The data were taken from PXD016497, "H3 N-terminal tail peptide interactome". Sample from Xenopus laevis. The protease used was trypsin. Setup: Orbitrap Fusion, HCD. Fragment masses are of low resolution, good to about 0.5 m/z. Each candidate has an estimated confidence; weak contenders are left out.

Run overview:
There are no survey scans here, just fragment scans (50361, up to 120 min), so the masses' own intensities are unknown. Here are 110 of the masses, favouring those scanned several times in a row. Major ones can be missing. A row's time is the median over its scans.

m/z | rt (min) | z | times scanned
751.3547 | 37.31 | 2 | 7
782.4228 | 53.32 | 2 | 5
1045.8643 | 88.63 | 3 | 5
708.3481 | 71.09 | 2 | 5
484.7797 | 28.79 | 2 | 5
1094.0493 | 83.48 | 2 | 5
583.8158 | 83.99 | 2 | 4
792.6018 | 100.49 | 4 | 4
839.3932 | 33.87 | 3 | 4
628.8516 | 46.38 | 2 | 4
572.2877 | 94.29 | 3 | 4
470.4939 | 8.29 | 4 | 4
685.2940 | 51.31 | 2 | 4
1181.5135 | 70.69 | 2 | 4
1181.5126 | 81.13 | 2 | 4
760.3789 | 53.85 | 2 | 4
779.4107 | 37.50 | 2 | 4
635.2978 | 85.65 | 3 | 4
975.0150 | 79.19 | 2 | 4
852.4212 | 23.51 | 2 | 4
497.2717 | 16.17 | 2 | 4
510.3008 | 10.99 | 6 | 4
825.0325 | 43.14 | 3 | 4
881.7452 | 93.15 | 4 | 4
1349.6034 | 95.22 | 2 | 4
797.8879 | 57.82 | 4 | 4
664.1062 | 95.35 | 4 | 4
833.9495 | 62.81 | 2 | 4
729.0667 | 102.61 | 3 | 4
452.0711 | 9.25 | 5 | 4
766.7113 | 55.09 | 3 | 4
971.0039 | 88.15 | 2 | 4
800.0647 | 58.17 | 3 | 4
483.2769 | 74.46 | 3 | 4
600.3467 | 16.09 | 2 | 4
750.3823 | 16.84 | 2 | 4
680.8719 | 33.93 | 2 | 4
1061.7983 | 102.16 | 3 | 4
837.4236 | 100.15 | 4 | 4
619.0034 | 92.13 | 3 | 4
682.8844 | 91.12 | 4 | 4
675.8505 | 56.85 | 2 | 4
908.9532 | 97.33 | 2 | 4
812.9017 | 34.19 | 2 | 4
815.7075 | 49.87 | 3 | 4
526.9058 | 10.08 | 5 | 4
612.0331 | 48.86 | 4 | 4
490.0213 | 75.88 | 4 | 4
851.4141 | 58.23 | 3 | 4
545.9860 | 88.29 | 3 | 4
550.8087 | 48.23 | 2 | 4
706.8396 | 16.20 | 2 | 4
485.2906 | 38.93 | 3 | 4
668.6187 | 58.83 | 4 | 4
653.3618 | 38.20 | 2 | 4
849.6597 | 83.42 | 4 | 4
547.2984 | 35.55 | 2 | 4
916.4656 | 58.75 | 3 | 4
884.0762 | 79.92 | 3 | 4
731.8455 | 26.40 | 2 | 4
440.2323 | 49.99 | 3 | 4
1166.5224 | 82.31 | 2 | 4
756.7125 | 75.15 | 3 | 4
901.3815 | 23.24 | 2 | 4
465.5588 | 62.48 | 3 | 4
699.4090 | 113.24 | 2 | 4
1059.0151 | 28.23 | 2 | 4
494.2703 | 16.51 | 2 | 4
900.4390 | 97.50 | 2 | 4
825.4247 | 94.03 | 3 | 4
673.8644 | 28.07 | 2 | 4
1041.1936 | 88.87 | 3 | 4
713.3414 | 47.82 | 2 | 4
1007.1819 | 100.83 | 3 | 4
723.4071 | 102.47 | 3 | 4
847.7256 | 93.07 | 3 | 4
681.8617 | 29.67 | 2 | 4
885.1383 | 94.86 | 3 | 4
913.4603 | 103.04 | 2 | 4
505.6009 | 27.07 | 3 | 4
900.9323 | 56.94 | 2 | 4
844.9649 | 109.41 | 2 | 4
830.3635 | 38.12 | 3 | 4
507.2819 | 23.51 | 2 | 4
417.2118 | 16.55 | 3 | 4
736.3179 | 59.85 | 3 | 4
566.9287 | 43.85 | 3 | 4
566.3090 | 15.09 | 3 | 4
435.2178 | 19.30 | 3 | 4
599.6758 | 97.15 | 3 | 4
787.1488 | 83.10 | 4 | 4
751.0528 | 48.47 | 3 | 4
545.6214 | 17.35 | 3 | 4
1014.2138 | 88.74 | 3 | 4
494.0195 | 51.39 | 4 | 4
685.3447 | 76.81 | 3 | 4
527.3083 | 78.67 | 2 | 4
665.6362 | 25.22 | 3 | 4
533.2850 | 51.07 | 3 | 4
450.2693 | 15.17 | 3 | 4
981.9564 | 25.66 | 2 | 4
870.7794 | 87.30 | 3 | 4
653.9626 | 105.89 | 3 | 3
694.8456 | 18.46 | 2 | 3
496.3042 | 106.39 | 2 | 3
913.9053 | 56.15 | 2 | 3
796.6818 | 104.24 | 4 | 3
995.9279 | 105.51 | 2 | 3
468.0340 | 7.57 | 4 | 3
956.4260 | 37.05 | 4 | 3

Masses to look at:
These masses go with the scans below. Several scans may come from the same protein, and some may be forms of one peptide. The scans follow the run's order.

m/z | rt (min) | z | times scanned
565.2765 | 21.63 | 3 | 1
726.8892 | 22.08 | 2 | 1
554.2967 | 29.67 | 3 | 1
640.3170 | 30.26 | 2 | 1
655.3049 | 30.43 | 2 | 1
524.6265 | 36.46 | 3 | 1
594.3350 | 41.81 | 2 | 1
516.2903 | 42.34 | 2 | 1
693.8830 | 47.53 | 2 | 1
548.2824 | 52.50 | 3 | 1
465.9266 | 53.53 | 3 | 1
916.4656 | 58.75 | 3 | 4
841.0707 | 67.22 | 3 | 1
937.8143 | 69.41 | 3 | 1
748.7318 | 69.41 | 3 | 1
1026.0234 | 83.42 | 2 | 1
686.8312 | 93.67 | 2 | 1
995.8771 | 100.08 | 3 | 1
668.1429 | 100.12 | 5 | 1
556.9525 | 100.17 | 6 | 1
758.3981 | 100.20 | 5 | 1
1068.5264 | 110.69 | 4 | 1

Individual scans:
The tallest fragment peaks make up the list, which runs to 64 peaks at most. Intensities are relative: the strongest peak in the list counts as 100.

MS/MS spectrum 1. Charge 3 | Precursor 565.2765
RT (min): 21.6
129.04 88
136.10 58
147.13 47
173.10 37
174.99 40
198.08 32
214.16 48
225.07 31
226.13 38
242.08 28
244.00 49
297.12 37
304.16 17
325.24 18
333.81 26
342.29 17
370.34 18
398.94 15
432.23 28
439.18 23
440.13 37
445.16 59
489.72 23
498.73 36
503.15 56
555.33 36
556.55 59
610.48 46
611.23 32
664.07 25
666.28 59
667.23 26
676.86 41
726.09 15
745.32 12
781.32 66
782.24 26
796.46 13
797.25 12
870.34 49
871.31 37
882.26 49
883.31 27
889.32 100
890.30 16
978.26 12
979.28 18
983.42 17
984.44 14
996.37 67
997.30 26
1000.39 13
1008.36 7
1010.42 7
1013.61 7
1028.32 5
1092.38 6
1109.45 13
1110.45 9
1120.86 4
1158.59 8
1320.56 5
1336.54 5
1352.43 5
Assigned peaks:
m/z 996.37: y8
m/z 781.32: y6
m/z 666.28: y5
m/z 136.10: imm(Y)
m/z 503.15: y4
m/z 882.26: y7
m/z 676.86: y11^2
m/z 174.99: y1
m/z 555.33: y9^2
m/z 498.73: y8^2
m/z 432.23: y3
m/z 883.31: y7+i
m/z 333.81: y5^2
m/z 782.24: y6+i
m/z 667.23: y5+i
m/z 997.30: y8+i
m/z 439.18: b4-H2O
m/z 489.72: y8-H2O^2
m/z 304.16: y2
m/z 726.09: y12^2
m/z 1000.39: a9
m/z 1109.45: y9
m/z 1110.45: y9+i
m/z 1010.42: b9-H2O
m/z 1092.38: y9-NH3
m/z 1352.43: y11
m/z 1028.32: b9
Match: QNVDQLNTDYAKER 0.99
Protein: Anillin (LOC108714167, A0A8J1MYX5)

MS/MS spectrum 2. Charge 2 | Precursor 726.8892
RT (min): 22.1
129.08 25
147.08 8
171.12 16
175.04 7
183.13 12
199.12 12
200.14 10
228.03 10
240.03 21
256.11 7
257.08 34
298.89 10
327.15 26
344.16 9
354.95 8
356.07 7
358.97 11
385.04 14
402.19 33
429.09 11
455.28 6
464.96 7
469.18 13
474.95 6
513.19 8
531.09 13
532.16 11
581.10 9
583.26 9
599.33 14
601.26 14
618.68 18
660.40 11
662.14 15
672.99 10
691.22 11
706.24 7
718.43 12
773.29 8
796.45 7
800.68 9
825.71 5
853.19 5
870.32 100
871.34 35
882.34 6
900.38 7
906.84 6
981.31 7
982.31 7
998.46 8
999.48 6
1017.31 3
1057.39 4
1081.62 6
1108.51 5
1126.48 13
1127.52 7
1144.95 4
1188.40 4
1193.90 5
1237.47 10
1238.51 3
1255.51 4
Assigned peaks:
m/z 870.32: y8
m/z 871.34: y8+i
m/z 402.19: y4
m/z 327.15: b3
m/z 129.08: y1-H2O
m/z 171.12: a2
m/z 1126.48: y10
m/z 531.09: y5
m/z 199.12: b2
m/z 660.40: y6
m/z 1237.47: y11-NH3
m/z 583.26: b5
m/z 773.29: y7
m/z 513.19: y5-H2O
m/z 998.46: y9
m/z 147.08: y1
m/z 1127.52: y10+i
m/z 999.48: y9+i
m/z 455.28: b4
m/z 1108.51: y10-H2O
m/z 1238.51: y11-NH3+i
Match: VVQQQPLEEPSAK 0.99
Protein: Integrator complex subunit 4 (ints4, Q68F70)

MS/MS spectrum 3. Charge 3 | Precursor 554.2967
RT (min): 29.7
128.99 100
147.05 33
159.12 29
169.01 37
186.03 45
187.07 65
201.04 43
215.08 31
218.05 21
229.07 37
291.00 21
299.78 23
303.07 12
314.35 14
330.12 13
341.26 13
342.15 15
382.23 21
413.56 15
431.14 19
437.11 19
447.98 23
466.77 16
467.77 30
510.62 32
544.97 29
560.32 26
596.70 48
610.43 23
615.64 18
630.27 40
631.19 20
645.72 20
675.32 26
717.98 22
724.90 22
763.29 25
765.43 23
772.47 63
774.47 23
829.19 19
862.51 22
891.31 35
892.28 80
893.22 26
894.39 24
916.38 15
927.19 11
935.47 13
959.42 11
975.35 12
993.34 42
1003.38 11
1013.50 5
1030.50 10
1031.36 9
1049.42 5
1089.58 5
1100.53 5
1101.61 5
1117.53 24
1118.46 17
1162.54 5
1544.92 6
Assigned peaks:
m/z 128.99: y1-H2O
m/z 187.07: y2-NH3
m/z 186.03: y2-H2O
m/z 201.04: a2
m/z 630.27: y6
m/z 229.07: b2
m/z 147.05: y1
m/z 1117.53: y11
m/z 774.47: y15^2
m/z 765.43: y15-H2O^2
m/z 291.00: y3
m/z 829.19: y8
m/z 431.14: b4
m/z 615.64: y12^2
m/z 1118.46: y11+i
m/z 916.38: y9
m/z 330.12: b3
m/z 1030.50: y10
Match: IDTTLSNSAKPELSGK 0.99
Protein: Uncharacterized protein c8orf33.L isoform X1 (c9h8orf33.L, A0A8J0TYU6)

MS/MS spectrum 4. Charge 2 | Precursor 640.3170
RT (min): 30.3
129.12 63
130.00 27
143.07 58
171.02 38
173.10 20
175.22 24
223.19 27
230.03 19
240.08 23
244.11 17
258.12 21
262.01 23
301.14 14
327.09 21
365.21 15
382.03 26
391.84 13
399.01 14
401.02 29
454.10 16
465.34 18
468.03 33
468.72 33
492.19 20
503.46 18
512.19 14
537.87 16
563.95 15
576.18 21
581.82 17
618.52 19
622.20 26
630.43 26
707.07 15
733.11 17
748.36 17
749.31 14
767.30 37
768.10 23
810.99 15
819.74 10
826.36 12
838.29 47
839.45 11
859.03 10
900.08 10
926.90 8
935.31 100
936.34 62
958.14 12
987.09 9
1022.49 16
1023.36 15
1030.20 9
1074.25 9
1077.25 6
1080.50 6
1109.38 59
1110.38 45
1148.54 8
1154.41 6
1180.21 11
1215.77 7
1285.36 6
Assigned peaks:
m/z 935.31: y9
m/z 936.34: y9+i
m/z 1109.38: y11
m/z 143.07: a2
m/z 838.29: y8
m/z 1110.38: y11+i
m/z 171.02: b2
m/z 767.30: y7
m/z 468.03: y9^2
m/z 622.20: y5-NH3
m/z 175.22: y1
m/z 262.01: y2
m/z 240.08: b3-H2O
m/z 258.12: b3
m/z 327.09: b4-H2O
m/z 492.19: y4
m/z 230.03: a3
m/z 244.11: y2-H2O
m/z 1022.49: y10
m/z 839.45: y8+i
m/z 1077.25: a12
Match: AVSSPAGAFTESR 0.99
Protein: Ataxin-10 (atxn10.L, A0A8J1ML41)

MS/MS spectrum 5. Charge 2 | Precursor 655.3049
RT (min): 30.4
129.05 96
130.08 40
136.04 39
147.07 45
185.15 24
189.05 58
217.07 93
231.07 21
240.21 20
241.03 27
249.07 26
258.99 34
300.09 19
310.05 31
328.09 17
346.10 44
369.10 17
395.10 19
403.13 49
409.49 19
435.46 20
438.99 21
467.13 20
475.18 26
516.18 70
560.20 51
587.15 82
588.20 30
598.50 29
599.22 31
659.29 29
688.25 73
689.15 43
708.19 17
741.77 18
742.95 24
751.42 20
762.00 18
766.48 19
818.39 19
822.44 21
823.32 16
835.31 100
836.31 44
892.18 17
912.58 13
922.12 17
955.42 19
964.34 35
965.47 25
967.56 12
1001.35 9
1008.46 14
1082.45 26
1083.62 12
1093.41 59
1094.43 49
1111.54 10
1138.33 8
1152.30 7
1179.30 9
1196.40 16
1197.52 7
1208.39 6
Assigned peaks:
m/z 835.31: y7
m/z 217.07: b2
m/z 587.15: y5
m/z 688.25: y6
m/z 516.18: y4
m/z 1093.41: y9
m/z 189.05: a2
m/z 1094.43: y9+i
m/z 403.13: y3
m/z 346.10: b3
m/z 836.31: y7+i
m/z 689.15: y6+i
m/z 964.34: y8
m/z 588.20: y5+i
m/z 475.18: b4
m/z 965.47: y8+i
m/z 328.09: b3-H2O
Match: SEEEFTAINNR 0.99
Protein: Lysine--tRNA ligase (XELAEV_18024946mg, A0A974D0Z8)

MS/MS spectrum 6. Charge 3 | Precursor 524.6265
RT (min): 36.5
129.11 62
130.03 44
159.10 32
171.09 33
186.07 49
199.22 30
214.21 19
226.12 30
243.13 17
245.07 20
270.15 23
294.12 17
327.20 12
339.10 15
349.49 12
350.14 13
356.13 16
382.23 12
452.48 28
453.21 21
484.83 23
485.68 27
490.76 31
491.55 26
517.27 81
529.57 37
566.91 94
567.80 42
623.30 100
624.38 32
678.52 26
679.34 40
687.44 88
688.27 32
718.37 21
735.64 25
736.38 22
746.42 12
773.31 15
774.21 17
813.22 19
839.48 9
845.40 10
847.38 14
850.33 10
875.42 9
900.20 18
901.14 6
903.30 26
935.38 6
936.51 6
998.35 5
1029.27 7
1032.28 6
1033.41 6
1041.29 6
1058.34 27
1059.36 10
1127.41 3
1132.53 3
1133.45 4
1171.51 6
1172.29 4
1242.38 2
Assigned peaks:
m/z 623.30: y12^2
m/z 566.91: y11^2
m/z 687.44: y13^2
m/z 517.27: y10^2
m/z 529.57: b11^2
m/z 171.09: a2
m/z 199.22: b2
m/z 678.52: y5
m/z 735.64: y6
m/z 736.38: y14^2
m/z 327.20: b3
m/z 1132.53: y11
Match: TPQLVGAAVGYSRPR 0.99
Protein: ATP synthase subunit g (LOC121396460, A0A8J1LF57)

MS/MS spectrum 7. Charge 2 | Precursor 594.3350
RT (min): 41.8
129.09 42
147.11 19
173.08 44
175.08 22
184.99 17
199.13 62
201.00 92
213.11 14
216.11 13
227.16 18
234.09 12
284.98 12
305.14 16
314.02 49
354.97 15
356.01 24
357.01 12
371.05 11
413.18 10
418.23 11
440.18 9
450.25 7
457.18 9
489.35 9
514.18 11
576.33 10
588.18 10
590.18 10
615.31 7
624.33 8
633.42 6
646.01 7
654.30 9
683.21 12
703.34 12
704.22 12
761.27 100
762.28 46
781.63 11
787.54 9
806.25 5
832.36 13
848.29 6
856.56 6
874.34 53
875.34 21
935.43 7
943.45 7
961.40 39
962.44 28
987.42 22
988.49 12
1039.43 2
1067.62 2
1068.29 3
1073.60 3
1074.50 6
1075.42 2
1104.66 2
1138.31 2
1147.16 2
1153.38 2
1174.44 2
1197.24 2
Assigned peaks:
m/z 761.27: y8
m/z 201.00: b2
m/z 874.34: y9
m/z 314.02: b3
m/z 762.28: y8+i
m/z 173.08: a2
m/z 129.09: y1-H2O
m/z 987.42: y10
m/z 875.34: y9+i
m/z 147.11: y1
m/z 305.14: y3
m/z 234.09: y2
m/z 704.22: y7
m/z 988.49: y10+i
m/z 418.23: y4
m/z 590.18: y6
m/z 489.35: y5
Match: AELLGNTALASK 0.99
Protein: CWF19-like protein 2 (cwf19l2.L, A0A8J1M5S8)

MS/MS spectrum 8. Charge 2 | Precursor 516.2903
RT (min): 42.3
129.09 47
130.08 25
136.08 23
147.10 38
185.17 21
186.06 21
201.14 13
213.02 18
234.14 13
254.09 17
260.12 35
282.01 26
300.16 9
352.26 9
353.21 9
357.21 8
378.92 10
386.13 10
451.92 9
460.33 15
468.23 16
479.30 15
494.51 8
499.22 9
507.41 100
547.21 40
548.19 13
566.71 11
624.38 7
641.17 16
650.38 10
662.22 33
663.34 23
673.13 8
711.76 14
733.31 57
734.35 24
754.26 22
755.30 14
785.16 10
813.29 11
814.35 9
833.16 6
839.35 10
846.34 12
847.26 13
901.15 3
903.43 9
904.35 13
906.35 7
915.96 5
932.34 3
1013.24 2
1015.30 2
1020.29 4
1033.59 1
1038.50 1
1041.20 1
Assigned peaks:
m/z 507.41: precursor-H2O^2
m/z 733.31: y7
m/z 129.09: y1-H2O
m/z 547.21: y5
m/z 147.10: y1
m/z 260.12: y2
m/z 662.22: y6
m/z 282.01: b3-NH3
m/z 734.35: y7+i
m/z 754.26: b8-H2O
m/z 186.06: b2
m/z 468.23: b5-NH3
m/z 641.17: b7-H2O
m/z 460.33: y4
m/z 548.19: y5+i
m/z 846.34: y8
m/z 903.43: y9
m/z 352.26: b4-H2O
Match: QGLADSSLLK 0.99
Protein: Ataxin-10 (atxn10.L, A0A8J1ML41)

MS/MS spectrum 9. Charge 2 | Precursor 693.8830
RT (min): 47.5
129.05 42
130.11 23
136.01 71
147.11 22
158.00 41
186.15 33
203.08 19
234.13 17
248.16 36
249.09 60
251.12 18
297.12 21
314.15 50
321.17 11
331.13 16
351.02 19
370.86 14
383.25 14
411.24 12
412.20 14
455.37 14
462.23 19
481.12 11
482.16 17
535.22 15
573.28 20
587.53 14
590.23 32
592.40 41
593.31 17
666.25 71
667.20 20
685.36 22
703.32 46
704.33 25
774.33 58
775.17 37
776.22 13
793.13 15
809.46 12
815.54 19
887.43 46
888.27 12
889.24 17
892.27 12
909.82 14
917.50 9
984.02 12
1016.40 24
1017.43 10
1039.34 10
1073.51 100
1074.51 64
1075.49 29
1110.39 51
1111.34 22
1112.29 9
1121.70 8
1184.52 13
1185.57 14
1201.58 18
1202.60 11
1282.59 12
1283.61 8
Assigned peaks:
m/z 1073.51: y10
m/z 666.25: b7-H2O
m/z 1074.51: y10+i
m/z 774.33: y7
m/z 314.15: b3
m/z 703.32: y6
m/z 887.43: y8
m/z 129.05: y1-H2O
m/z 158.00: a2
m/z 775.17: y7+i
m/z 248.16: y2
m/z 186.15: b2
m/z 590.23: y5
m/z 704.33: y6+i
m/z 1016.40: y9
m/z 147.11: y1
m/z 297.12: b3-NH3
m/z 573.28: y5-NH3
m/z 462.23: y4
m/z 1201.58: y11
m/z 482.16: b5-H2O
m/z 370.86: b4
m/z 1184.52: y11-NH3
m/z 888.27: y8+i
m/z 1202.60: y11+i
m/z 1017.43: y9+i
Match: NAQGELALQTITK 0.99
Protein: Anillin (LOC108714167, A0A8J1MYX5)

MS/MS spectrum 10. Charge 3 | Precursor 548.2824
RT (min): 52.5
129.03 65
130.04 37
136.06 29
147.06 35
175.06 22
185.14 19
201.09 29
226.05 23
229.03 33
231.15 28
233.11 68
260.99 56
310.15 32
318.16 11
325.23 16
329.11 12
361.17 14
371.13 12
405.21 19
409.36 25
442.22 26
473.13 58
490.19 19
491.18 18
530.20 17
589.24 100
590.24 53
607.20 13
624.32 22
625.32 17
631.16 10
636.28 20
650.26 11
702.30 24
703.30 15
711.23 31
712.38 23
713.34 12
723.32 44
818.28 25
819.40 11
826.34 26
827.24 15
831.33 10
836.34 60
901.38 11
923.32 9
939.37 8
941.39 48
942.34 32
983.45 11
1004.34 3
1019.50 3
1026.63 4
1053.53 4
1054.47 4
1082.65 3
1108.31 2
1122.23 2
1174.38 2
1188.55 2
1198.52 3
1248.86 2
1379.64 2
Assigned peaks:
m/z 589.24: b5
m/z 129.03: y1-H2O
m/z 941.39: y8
m/z 147.06: y1
m/z 310.15: y2
m/z 942.34: y8+i
m/z 711.23: y6
m/z 136.06: imm(Y)
m/z 442.22: b4
m/z 826.34: y7
m/z 409.36: b7^2
m/z 702.30: b6
m/z 624.32: y5
m/z 827.24: y7+i
m/z 607.20: y5-NH3
m/z 371.13: b3
m/z 923.32: y8-H2O
m/z 1054.47: y9
m/z 1019.50: b9
Match: KELAFLDDSNTVYK 0.99
Protein: Prefoldin subunit 6 (XELAEV_18042420mg, A0A974C443)

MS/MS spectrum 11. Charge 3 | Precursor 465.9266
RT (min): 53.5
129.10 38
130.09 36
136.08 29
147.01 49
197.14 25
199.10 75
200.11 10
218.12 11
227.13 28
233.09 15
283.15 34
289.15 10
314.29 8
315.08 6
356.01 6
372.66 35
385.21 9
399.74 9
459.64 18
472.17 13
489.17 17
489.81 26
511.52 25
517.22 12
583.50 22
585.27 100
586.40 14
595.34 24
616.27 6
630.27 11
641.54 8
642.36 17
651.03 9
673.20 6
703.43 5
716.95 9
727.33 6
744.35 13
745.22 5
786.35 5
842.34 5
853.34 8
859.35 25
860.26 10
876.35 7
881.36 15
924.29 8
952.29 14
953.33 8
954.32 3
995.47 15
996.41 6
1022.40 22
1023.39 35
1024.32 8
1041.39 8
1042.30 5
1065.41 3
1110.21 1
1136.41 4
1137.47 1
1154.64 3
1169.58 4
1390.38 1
Assigned peaks:
m/z 585.27: y10^2
m/z 199.10: a2
m/z 147.01: y1
m/z 129.10: y1-H2O
m/z 372.66: y7^2
m/z 136.08: imm(Y)
m/z 227.13: b2
m/z 489.81: b8^2
m/z 511.52: y9^2
m/z 859.35: y8
m/z 1022.40: y9
m/z 744.35: y7
m/z 218.12: y2
m/z 860.26: y8+i
m/z 289.15: y3
m/z 356.01: b3-H2O
m/z 616.27: b11-H2O^2
m/z 727.33: y7-NH3
m/z 745.22: y7+i
m/z 842.34: y8-NH3
m/z 1169.58: y10
Match: LIFYDLRGEAAK 0.99
Protein: Lysine--tRNA ligase (XELAEV_18024946mg, A0A974D0Z8)

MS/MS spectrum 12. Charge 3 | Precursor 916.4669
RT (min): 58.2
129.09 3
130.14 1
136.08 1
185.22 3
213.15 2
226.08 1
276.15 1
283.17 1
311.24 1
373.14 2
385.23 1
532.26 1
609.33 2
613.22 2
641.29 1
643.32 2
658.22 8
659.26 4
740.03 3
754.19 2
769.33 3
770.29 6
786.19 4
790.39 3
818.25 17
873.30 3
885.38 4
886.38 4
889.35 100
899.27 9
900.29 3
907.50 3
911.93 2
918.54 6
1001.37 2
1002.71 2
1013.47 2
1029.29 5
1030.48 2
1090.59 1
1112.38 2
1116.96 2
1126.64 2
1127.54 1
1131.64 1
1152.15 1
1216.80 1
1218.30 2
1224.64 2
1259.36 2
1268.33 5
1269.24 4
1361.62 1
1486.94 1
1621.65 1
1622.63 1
Assigned peaks:
m/z 658.22: y6
m/z 1268.33: y23^2
m/z 1029.29: b9
m/z 786.19: y7
m/z 659.26: y6+i
m/z 885.38: y8
m/z 769.33: y7-NH3
m/z 213.15: b2
m/z 373.14: y3
m/z 1013.47: y9
m/z 1030.48: b9+i
Match: VITSDDLREPPPGEDLQVQPSTPTR 0.99
Protein: Protein ELYS (ahctf1, Q5U249)

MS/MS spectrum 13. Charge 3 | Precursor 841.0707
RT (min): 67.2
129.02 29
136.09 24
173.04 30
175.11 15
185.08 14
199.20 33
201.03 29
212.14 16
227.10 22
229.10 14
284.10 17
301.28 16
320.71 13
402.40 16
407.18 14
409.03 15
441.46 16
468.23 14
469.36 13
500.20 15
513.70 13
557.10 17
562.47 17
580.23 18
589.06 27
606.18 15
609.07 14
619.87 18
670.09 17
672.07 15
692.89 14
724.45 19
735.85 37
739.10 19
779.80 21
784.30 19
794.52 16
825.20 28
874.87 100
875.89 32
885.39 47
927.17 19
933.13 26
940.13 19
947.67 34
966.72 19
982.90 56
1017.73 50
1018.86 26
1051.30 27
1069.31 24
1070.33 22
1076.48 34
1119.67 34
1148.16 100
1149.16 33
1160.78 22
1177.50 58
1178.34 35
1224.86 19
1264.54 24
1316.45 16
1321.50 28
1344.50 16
Assigned peaks:
m/z 1177.50: y10
m/z 982.90: y18^2
m/z 885.39: b8
m/z 1178.34: y10+i
m/z 1321.50: y12
m/z 1264.54: y11
m/z 784.30: b7
m/z 557.10: b5
m/z 1344.50: b13
m/z 468.23: b4-H2O
Match: LRSEALNTPSMGSPFDNTARDEL 0.99
Protein: Procollagen galactosyltransferase 1-B (colgalt1-b, Q5U483)

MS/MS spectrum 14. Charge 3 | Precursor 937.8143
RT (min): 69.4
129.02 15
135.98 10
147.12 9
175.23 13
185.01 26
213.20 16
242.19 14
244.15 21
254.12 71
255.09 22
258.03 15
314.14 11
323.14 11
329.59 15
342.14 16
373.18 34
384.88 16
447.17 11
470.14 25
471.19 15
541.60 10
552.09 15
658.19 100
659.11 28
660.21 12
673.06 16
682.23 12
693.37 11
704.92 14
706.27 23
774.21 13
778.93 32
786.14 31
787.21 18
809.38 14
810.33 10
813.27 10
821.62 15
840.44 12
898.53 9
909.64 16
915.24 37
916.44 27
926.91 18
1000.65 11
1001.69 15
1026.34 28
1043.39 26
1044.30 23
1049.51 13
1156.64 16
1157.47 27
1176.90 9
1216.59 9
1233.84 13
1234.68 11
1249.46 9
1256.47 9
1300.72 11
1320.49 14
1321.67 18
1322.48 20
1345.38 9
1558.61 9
Assigned peaks:
m/z 658.19: y6
m/z 915.24: y8
m/z 373.18: y3
m/z 778.93: b14^2
m/z 786.14: y7
m/z 1026.34: y9-NH3
m/z 659.11: y6+i
m/z 1043.39: y9
m/z 185.01: a2
m/z 787.21: y7+i
m/z 213.20: b2
m/z 1156.64: y10
m/z 329.59: y6^2
m/z 258.03: y2-H2O
m/z 175.23: y1
m/z 314.14: b3
m/z 1249.46: y22^2
Match: VITSDDIKEPLSEEVLQEQPSTPTR 0.90
Protein: Protein ELYS (ahctf1, Q5U249)

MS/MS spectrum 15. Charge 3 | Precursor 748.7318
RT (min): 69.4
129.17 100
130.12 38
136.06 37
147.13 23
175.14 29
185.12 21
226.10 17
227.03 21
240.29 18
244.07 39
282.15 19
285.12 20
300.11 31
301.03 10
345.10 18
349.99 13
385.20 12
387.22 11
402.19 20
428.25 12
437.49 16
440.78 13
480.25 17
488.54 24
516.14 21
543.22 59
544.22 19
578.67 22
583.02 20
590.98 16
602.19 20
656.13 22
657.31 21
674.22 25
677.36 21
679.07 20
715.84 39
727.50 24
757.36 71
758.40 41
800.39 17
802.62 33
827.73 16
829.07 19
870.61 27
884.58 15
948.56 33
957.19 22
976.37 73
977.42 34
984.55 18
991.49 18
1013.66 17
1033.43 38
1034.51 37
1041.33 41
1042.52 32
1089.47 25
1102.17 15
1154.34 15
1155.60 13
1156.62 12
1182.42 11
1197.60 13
Assigned peaks:
m/z 976.37: b10
m/z 757.36: y7
m/z 543.22: y5
m/z 758.40: y7+i
m/z 244.07: y2
m/z 977.42: b10+i
m/z 175.14: b2
m/z 870.61: y8
m/z 1089.47: b11
m/z 147.13: y1
m/z 285.12: b3-H2O
m/z 544.22: y5+i
m/z 984.55: y9
m/z 345.10: y3
m/z 991.49: b20-H2O^2
m/z 226.10: y2-H2O
Match: SSKPADSSTDIIGNITLPTTPK as its M+1 isotope 0.99
Protein: Protein ELYS (ahctf1, Q5U249)

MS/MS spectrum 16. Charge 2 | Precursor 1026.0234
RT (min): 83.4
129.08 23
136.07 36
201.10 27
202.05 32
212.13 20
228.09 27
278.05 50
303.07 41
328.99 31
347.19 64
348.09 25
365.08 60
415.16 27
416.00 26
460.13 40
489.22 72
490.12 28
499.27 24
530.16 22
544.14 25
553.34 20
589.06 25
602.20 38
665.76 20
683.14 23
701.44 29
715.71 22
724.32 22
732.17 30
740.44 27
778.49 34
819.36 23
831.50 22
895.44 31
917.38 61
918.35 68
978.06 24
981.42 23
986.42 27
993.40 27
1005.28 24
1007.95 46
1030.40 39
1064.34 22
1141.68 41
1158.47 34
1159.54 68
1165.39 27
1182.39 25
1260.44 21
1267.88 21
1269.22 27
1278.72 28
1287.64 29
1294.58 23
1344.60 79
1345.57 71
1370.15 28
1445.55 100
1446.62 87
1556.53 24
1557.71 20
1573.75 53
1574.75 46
Assigned peaks:
m/z 1445.55: y14
m/z 1446.62: y14+i
m/z 1344.60: y13
m/z 489.22: y5
m/z 1345.57: y13+i
m/z 917.38: y9
m/z 365.08: b3
m/z 1573.75: y15
m/z 278.05: b2
m/z 1574.75: y15+i
m/z 303.07: y3
m/z 460.13: b4-H2O
m/z 1030.40: y10
m/z 602.20: y6
m/z 1158.47: y11
m/z 1287.64: y12
m/z 701.44: y7
m/z 490.12: y5+i
m/z 993.40: a9
m/z 589.06: b5-NH3
Match: YNSLQTGEQLSEVISVAGR 0.99
Protein: Lysine--tRNA ligase (XELAEV_18024946mg, A0A974D0Z8)

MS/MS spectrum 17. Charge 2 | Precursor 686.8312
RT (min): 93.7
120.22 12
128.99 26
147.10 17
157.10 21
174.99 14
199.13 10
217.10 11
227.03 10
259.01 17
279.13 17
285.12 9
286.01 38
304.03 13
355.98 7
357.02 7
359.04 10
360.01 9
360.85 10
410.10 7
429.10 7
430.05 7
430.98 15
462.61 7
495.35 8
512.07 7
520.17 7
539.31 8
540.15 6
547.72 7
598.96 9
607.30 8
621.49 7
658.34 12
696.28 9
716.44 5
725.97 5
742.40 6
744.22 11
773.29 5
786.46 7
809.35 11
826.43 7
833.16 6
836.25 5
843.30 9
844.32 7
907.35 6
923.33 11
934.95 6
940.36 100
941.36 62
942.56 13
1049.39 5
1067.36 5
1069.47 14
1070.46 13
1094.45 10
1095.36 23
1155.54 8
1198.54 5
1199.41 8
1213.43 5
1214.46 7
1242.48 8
Assigned peaks:
m/z 940.36: y7
m/z 941.36: y7+i
m/z 286.01: b3-H2O
m/z 157.10: b2-H2O
m/z 279.13: y2
m/z 147.10: a2
m/z 174.99: b2
m/z 1069.47: y8
m/z 304.03: b3
m/z 923.33: y7-NH3
m/z 1094.45: b9
m/z 696.28: y5
m/z 843.30: y6
m/z 826.43: y6-NH3
m/z 512.07: b5-H2O
m/z 547.72: b9^2
m/z 833.16: b7
m/z 1198.54: y9
m/z 1213.43: a10
Match: SSEEPFRFNFL 0.99
Protein: Uncharacterized protein c8orf33.L isoform X1 (c9h8orf33.L, A0A8J0TYU6)

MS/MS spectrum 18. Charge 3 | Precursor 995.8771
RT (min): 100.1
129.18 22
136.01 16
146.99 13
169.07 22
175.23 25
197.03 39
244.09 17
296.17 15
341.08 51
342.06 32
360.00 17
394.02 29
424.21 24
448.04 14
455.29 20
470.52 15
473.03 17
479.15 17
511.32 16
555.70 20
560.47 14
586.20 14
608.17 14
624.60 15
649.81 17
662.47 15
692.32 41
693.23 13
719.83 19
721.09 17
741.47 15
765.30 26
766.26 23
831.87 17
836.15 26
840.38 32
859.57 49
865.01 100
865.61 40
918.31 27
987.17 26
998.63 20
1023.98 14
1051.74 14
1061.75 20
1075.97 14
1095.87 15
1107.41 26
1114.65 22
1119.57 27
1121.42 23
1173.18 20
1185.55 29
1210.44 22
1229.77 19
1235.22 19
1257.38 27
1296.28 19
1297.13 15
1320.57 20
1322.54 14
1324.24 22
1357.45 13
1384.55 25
Assigned peaks:
m/z 341.08: y3
m/z 1185.55: b11
m/z 918.31: b8
m/z 1257.38: y24^2
m/z 1107.41: y10
m/z 1114.65: b10
m/z 1210.44: b23^2
m/z 244.09: y2
m/z 473.03: b4
m/z 360.00: b3
m/z 1095.87: b21^2
m/z 146.99: y1
Match: (+42.01)-SETISEKTPVAPLSLGLISSHNDLLPPK 0.99
Protein: amyloid beta (A4) precursor protein-binding, family B, member 1 (Fe65) L homeolog isoform X1 (apbb1.L, A0A8J0UC97)

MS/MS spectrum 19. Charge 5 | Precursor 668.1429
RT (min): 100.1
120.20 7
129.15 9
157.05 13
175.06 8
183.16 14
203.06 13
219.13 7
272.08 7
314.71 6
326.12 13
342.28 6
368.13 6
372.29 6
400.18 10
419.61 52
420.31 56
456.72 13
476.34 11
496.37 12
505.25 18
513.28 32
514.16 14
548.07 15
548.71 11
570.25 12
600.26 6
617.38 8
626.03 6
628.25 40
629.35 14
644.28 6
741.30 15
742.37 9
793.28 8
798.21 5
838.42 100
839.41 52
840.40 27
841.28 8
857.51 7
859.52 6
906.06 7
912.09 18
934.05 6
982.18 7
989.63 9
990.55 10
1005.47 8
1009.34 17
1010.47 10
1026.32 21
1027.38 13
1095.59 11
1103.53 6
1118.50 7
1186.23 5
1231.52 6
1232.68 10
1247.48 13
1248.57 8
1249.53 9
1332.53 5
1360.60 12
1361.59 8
Assigned peaks:
m/z 838.42: y7
m/z 419.61: y7^2
m/z 839.41: y7+i
m/z 628.25: y5
m/z 513.28: y4
m/z 1026.32: b9
m/z 912.09: b8
m/z 1009.34: b9-NH3
m/z 741.30: y6
m/z 629.35: y5+i
m/z 514.16: y4+i
m/z 1027.38: b9+i
m/z 157.05: y1-H2O
m/z 203.06: b2
m/z 456.72: b8^2
m/z 570.25: b5 or b10^2
m/z 476.34: y8^2
m/z 1095.59: y10
m/z 400.18: y3
m/z 1010.47: b9-NH3+i
m/z 990.55: y9-H2O
m/z 989.63: b17-H2O^2
m/z 742.37: y6+i
m/z 906.06: y16^2
m/z 120.20: imm(F)
m/z 272.08: y2
m/z 314.71: y5^2
m/z 798.21: b7
Match: SDTEHNNNNIEEEVRTLFVSGLPIDIKPR 0.99
Protein: RNA-binding protein with multiple splicing 2 (rbpms2, Q9YGP5)

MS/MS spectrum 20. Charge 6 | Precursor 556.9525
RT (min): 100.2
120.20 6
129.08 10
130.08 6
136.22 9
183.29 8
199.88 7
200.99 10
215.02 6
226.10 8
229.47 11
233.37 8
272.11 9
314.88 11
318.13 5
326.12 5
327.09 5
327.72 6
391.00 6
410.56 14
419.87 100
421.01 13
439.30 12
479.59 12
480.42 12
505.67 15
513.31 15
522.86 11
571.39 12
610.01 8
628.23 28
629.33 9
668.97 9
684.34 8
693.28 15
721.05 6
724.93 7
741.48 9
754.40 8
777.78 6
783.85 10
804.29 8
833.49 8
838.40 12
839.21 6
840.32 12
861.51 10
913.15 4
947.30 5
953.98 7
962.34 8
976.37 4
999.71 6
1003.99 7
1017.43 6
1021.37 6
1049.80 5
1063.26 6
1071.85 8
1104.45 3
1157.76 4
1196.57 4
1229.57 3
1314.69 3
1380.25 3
Same neutral mass as scan 19, at another charge and at about the same time. The peaks in common include scan 19's y2, y4, y5, y5^2, y6, y7 and y7^2.
Assigned peaks:
m/z 419.87: y7^2
m/z 628.23: y5
m/z 513.31: y4
m/z 838.40: y7
m/z 571.39: y15^3
m/z 314.88: y5^2
m/z 200.99: y3^2
m/z 629.33: y5+i
m/z 741.48: y6
m/z 272.11: y2
m/z 1071.85: b18^2
m/z 804.29: b14-H2O^2
m/z 684.34: b6
m/z 120.20: imm(F)
m/z 839.21: y7+i
Match: SDTEHNNNNIEEEVRTLFVSGLPIDIKPR 0.90
Protein: RNA-binding protein with multiple splicing 2 (rbpms2, Q9YGP5)

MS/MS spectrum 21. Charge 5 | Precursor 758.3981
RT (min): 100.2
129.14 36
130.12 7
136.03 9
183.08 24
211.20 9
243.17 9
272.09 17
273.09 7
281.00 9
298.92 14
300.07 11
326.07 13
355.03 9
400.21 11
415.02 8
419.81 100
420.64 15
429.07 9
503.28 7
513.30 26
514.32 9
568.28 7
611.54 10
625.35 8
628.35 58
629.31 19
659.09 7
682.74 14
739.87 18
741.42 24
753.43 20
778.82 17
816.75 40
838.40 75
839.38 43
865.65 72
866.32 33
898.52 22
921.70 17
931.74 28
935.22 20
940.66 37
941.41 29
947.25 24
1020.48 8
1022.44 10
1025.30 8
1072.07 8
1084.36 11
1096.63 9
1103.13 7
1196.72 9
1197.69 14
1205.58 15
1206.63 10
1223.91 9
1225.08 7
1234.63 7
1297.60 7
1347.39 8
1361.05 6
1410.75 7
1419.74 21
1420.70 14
Assigned peaks:
m/z 419.81: y7^2
m/z 838.40: y7
m/z 865.65: b22^3
m/z 628.35: y5
m/z 839.38: y7+i
m/z 816.75: b21^3
m/z 866.32: b8-H2O
m/z 513.30: y4
m/z 741.42: y6
m/z 898.52: b23^3
m/z 629.31: y5+i
m/z 272.09: y2
m/z 778.82: b20^3 or y14^2
m/z 1205.58: b32^3
m/z 682.74: b12^2
m/z 400.21: y3
m/z 1223.91: b21^2
m/z 514.32: y4+i
m/z 625.35: b11^2
m/z 1347.39: b23^2
m/z 1297.60: b22^2
m/z 568.28: b10^2
Match: (+42.01)-SGLKPETEHNNNNIEEEVRTLFVSGLPIDIKPR 0.99
Protein: a variant or close relative of RNA-binding protein with multiple splicing 2 (rbpms2, Q9YGP5)

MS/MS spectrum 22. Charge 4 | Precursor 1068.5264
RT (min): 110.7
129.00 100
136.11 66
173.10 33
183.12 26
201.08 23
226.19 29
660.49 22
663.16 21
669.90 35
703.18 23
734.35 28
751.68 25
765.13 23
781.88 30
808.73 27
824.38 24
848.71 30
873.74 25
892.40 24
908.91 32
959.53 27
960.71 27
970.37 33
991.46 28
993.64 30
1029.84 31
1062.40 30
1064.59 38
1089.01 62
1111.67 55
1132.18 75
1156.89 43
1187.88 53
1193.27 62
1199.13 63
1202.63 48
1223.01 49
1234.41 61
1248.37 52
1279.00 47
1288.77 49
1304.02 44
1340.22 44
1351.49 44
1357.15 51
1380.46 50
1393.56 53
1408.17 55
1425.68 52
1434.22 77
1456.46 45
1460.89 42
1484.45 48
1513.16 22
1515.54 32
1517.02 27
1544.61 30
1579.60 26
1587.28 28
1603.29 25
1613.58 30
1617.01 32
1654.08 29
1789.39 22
Assigned peaks: none
Match: not identified

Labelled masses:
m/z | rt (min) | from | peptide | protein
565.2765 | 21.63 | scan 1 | QNVDQLNTDYAKER | Anillin (A0A8J1MYX5)
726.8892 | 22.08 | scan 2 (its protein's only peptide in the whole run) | VVQQQPLEEPSAK | ints4 (rests on one peptide)
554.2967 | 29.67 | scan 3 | IDTTLSNSAKPELSGK | c9h8orf33.L
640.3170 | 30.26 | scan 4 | AVSSPAGAFTESR | atxn10.L
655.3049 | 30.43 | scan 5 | SEEEFTAINNR | Lysine--tRNA ligase (A0A974D0Z8)
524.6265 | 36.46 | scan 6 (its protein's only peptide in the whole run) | TPQLVGAAVGYSRPR | ATP synthase subunit g (A0A8J1LF57) (rests on one peptide)
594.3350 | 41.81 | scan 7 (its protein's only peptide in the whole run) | AELLGNTALASK | cwf19l2.L (rests on one peptide)
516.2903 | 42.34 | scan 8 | QGLADSSLLK | atxn10.L
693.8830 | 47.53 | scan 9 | NAQGELALQTITK | Anillin (A0A8J1MYX5)
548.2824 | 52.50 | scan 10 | KELAFLDDSNTVYK | Prefoldin subunit 6 (A0A974C443)
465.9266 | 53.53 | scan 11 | LIFYDLRGEAAK | Lysine--tRNA ligase (A0A974D0Z8)
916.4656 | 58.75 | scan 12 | VITSDDLREPPPGEDLQVQPSTPTR | ahctf1
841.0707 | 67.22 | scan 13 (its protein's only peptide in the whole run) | LRSEALNTPSMGSPFDNTARDEL | colgalt1-b (rests on one peptide)
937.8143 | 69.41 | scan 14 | VITSDDIKEPLSEEVLQEQPSTPTR | ahctf1
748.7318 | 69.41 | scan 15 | SSKPADSSTDIIGNITLPTTPK as its M+1 isotope | ahctf1
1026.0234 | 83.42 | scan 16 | YNSLQTGEQLSEVISVAGR | Lysine--tRNA ligase (A0A974D0Z8)
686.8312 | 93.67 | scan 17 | SSEEPFRFNFL | c9h8orf33.L
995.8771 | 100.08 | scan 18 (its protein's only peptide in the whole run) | (+42.01)-SETISEKTPVAPLSLGLISSHNDLLPPK | apbb1.L (rests on one peptide)
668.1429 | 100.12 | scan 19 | SDTEHNNNNIEEEVRTLFVSGLPIDIKPR | rbpms2
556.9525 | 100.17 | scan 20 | SDTEHNNNNIEEEVRTLFVSGLPIDIKPR | rbpms2
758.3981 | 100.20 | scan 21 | (+42.01)-SGLKPETEHNNNNIEEEVRTLFVSGLPIDIKPR | a variant or close relative of rbpms2
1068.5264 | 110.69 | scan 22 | unknown | -

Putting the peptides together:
- Scans 1 and 9: 2 peptides of Anillin (LOC108714167, A0A8J1MYX5). These scans cover residues 228-241 and 444-456 of its 909 residues.
- Scans 3 and 17: 2 peptides of Uncharacterized protein c8orf33.L isoform X1 (c9h8orf33.L, A0A8J0TYU6). These scans cover residues 235-250 and 446-456 of its 456 residues.
- Scans 4 and 8: 2 peptides of Ataxin-10 (atxn10.L, A0A8J1ML41). These scans cover residues 73-85 and 452-461 of its 485 residues.
- Scans 5, 11 and 16: 3 peptides of Lysine--tRNA ligase (XELAEV_18024946mg, A0A974D0Z8). These scans cover residues 131-149, 160-171 and 183-193 of its 611 residues.
- Scans 12, 14 and 15: 3 peptides of Protein ELYS (ahctf1, Q5U249). These scans cover residues 1732-1753, 1856-1880 and 1976-2000 of its 2408 residues.
- Scans 19, 20 and 21: 2 peptides of RNA-binding protein with multiple splicing 2 (rbpms2, Q9YGP5) or of its close relatives.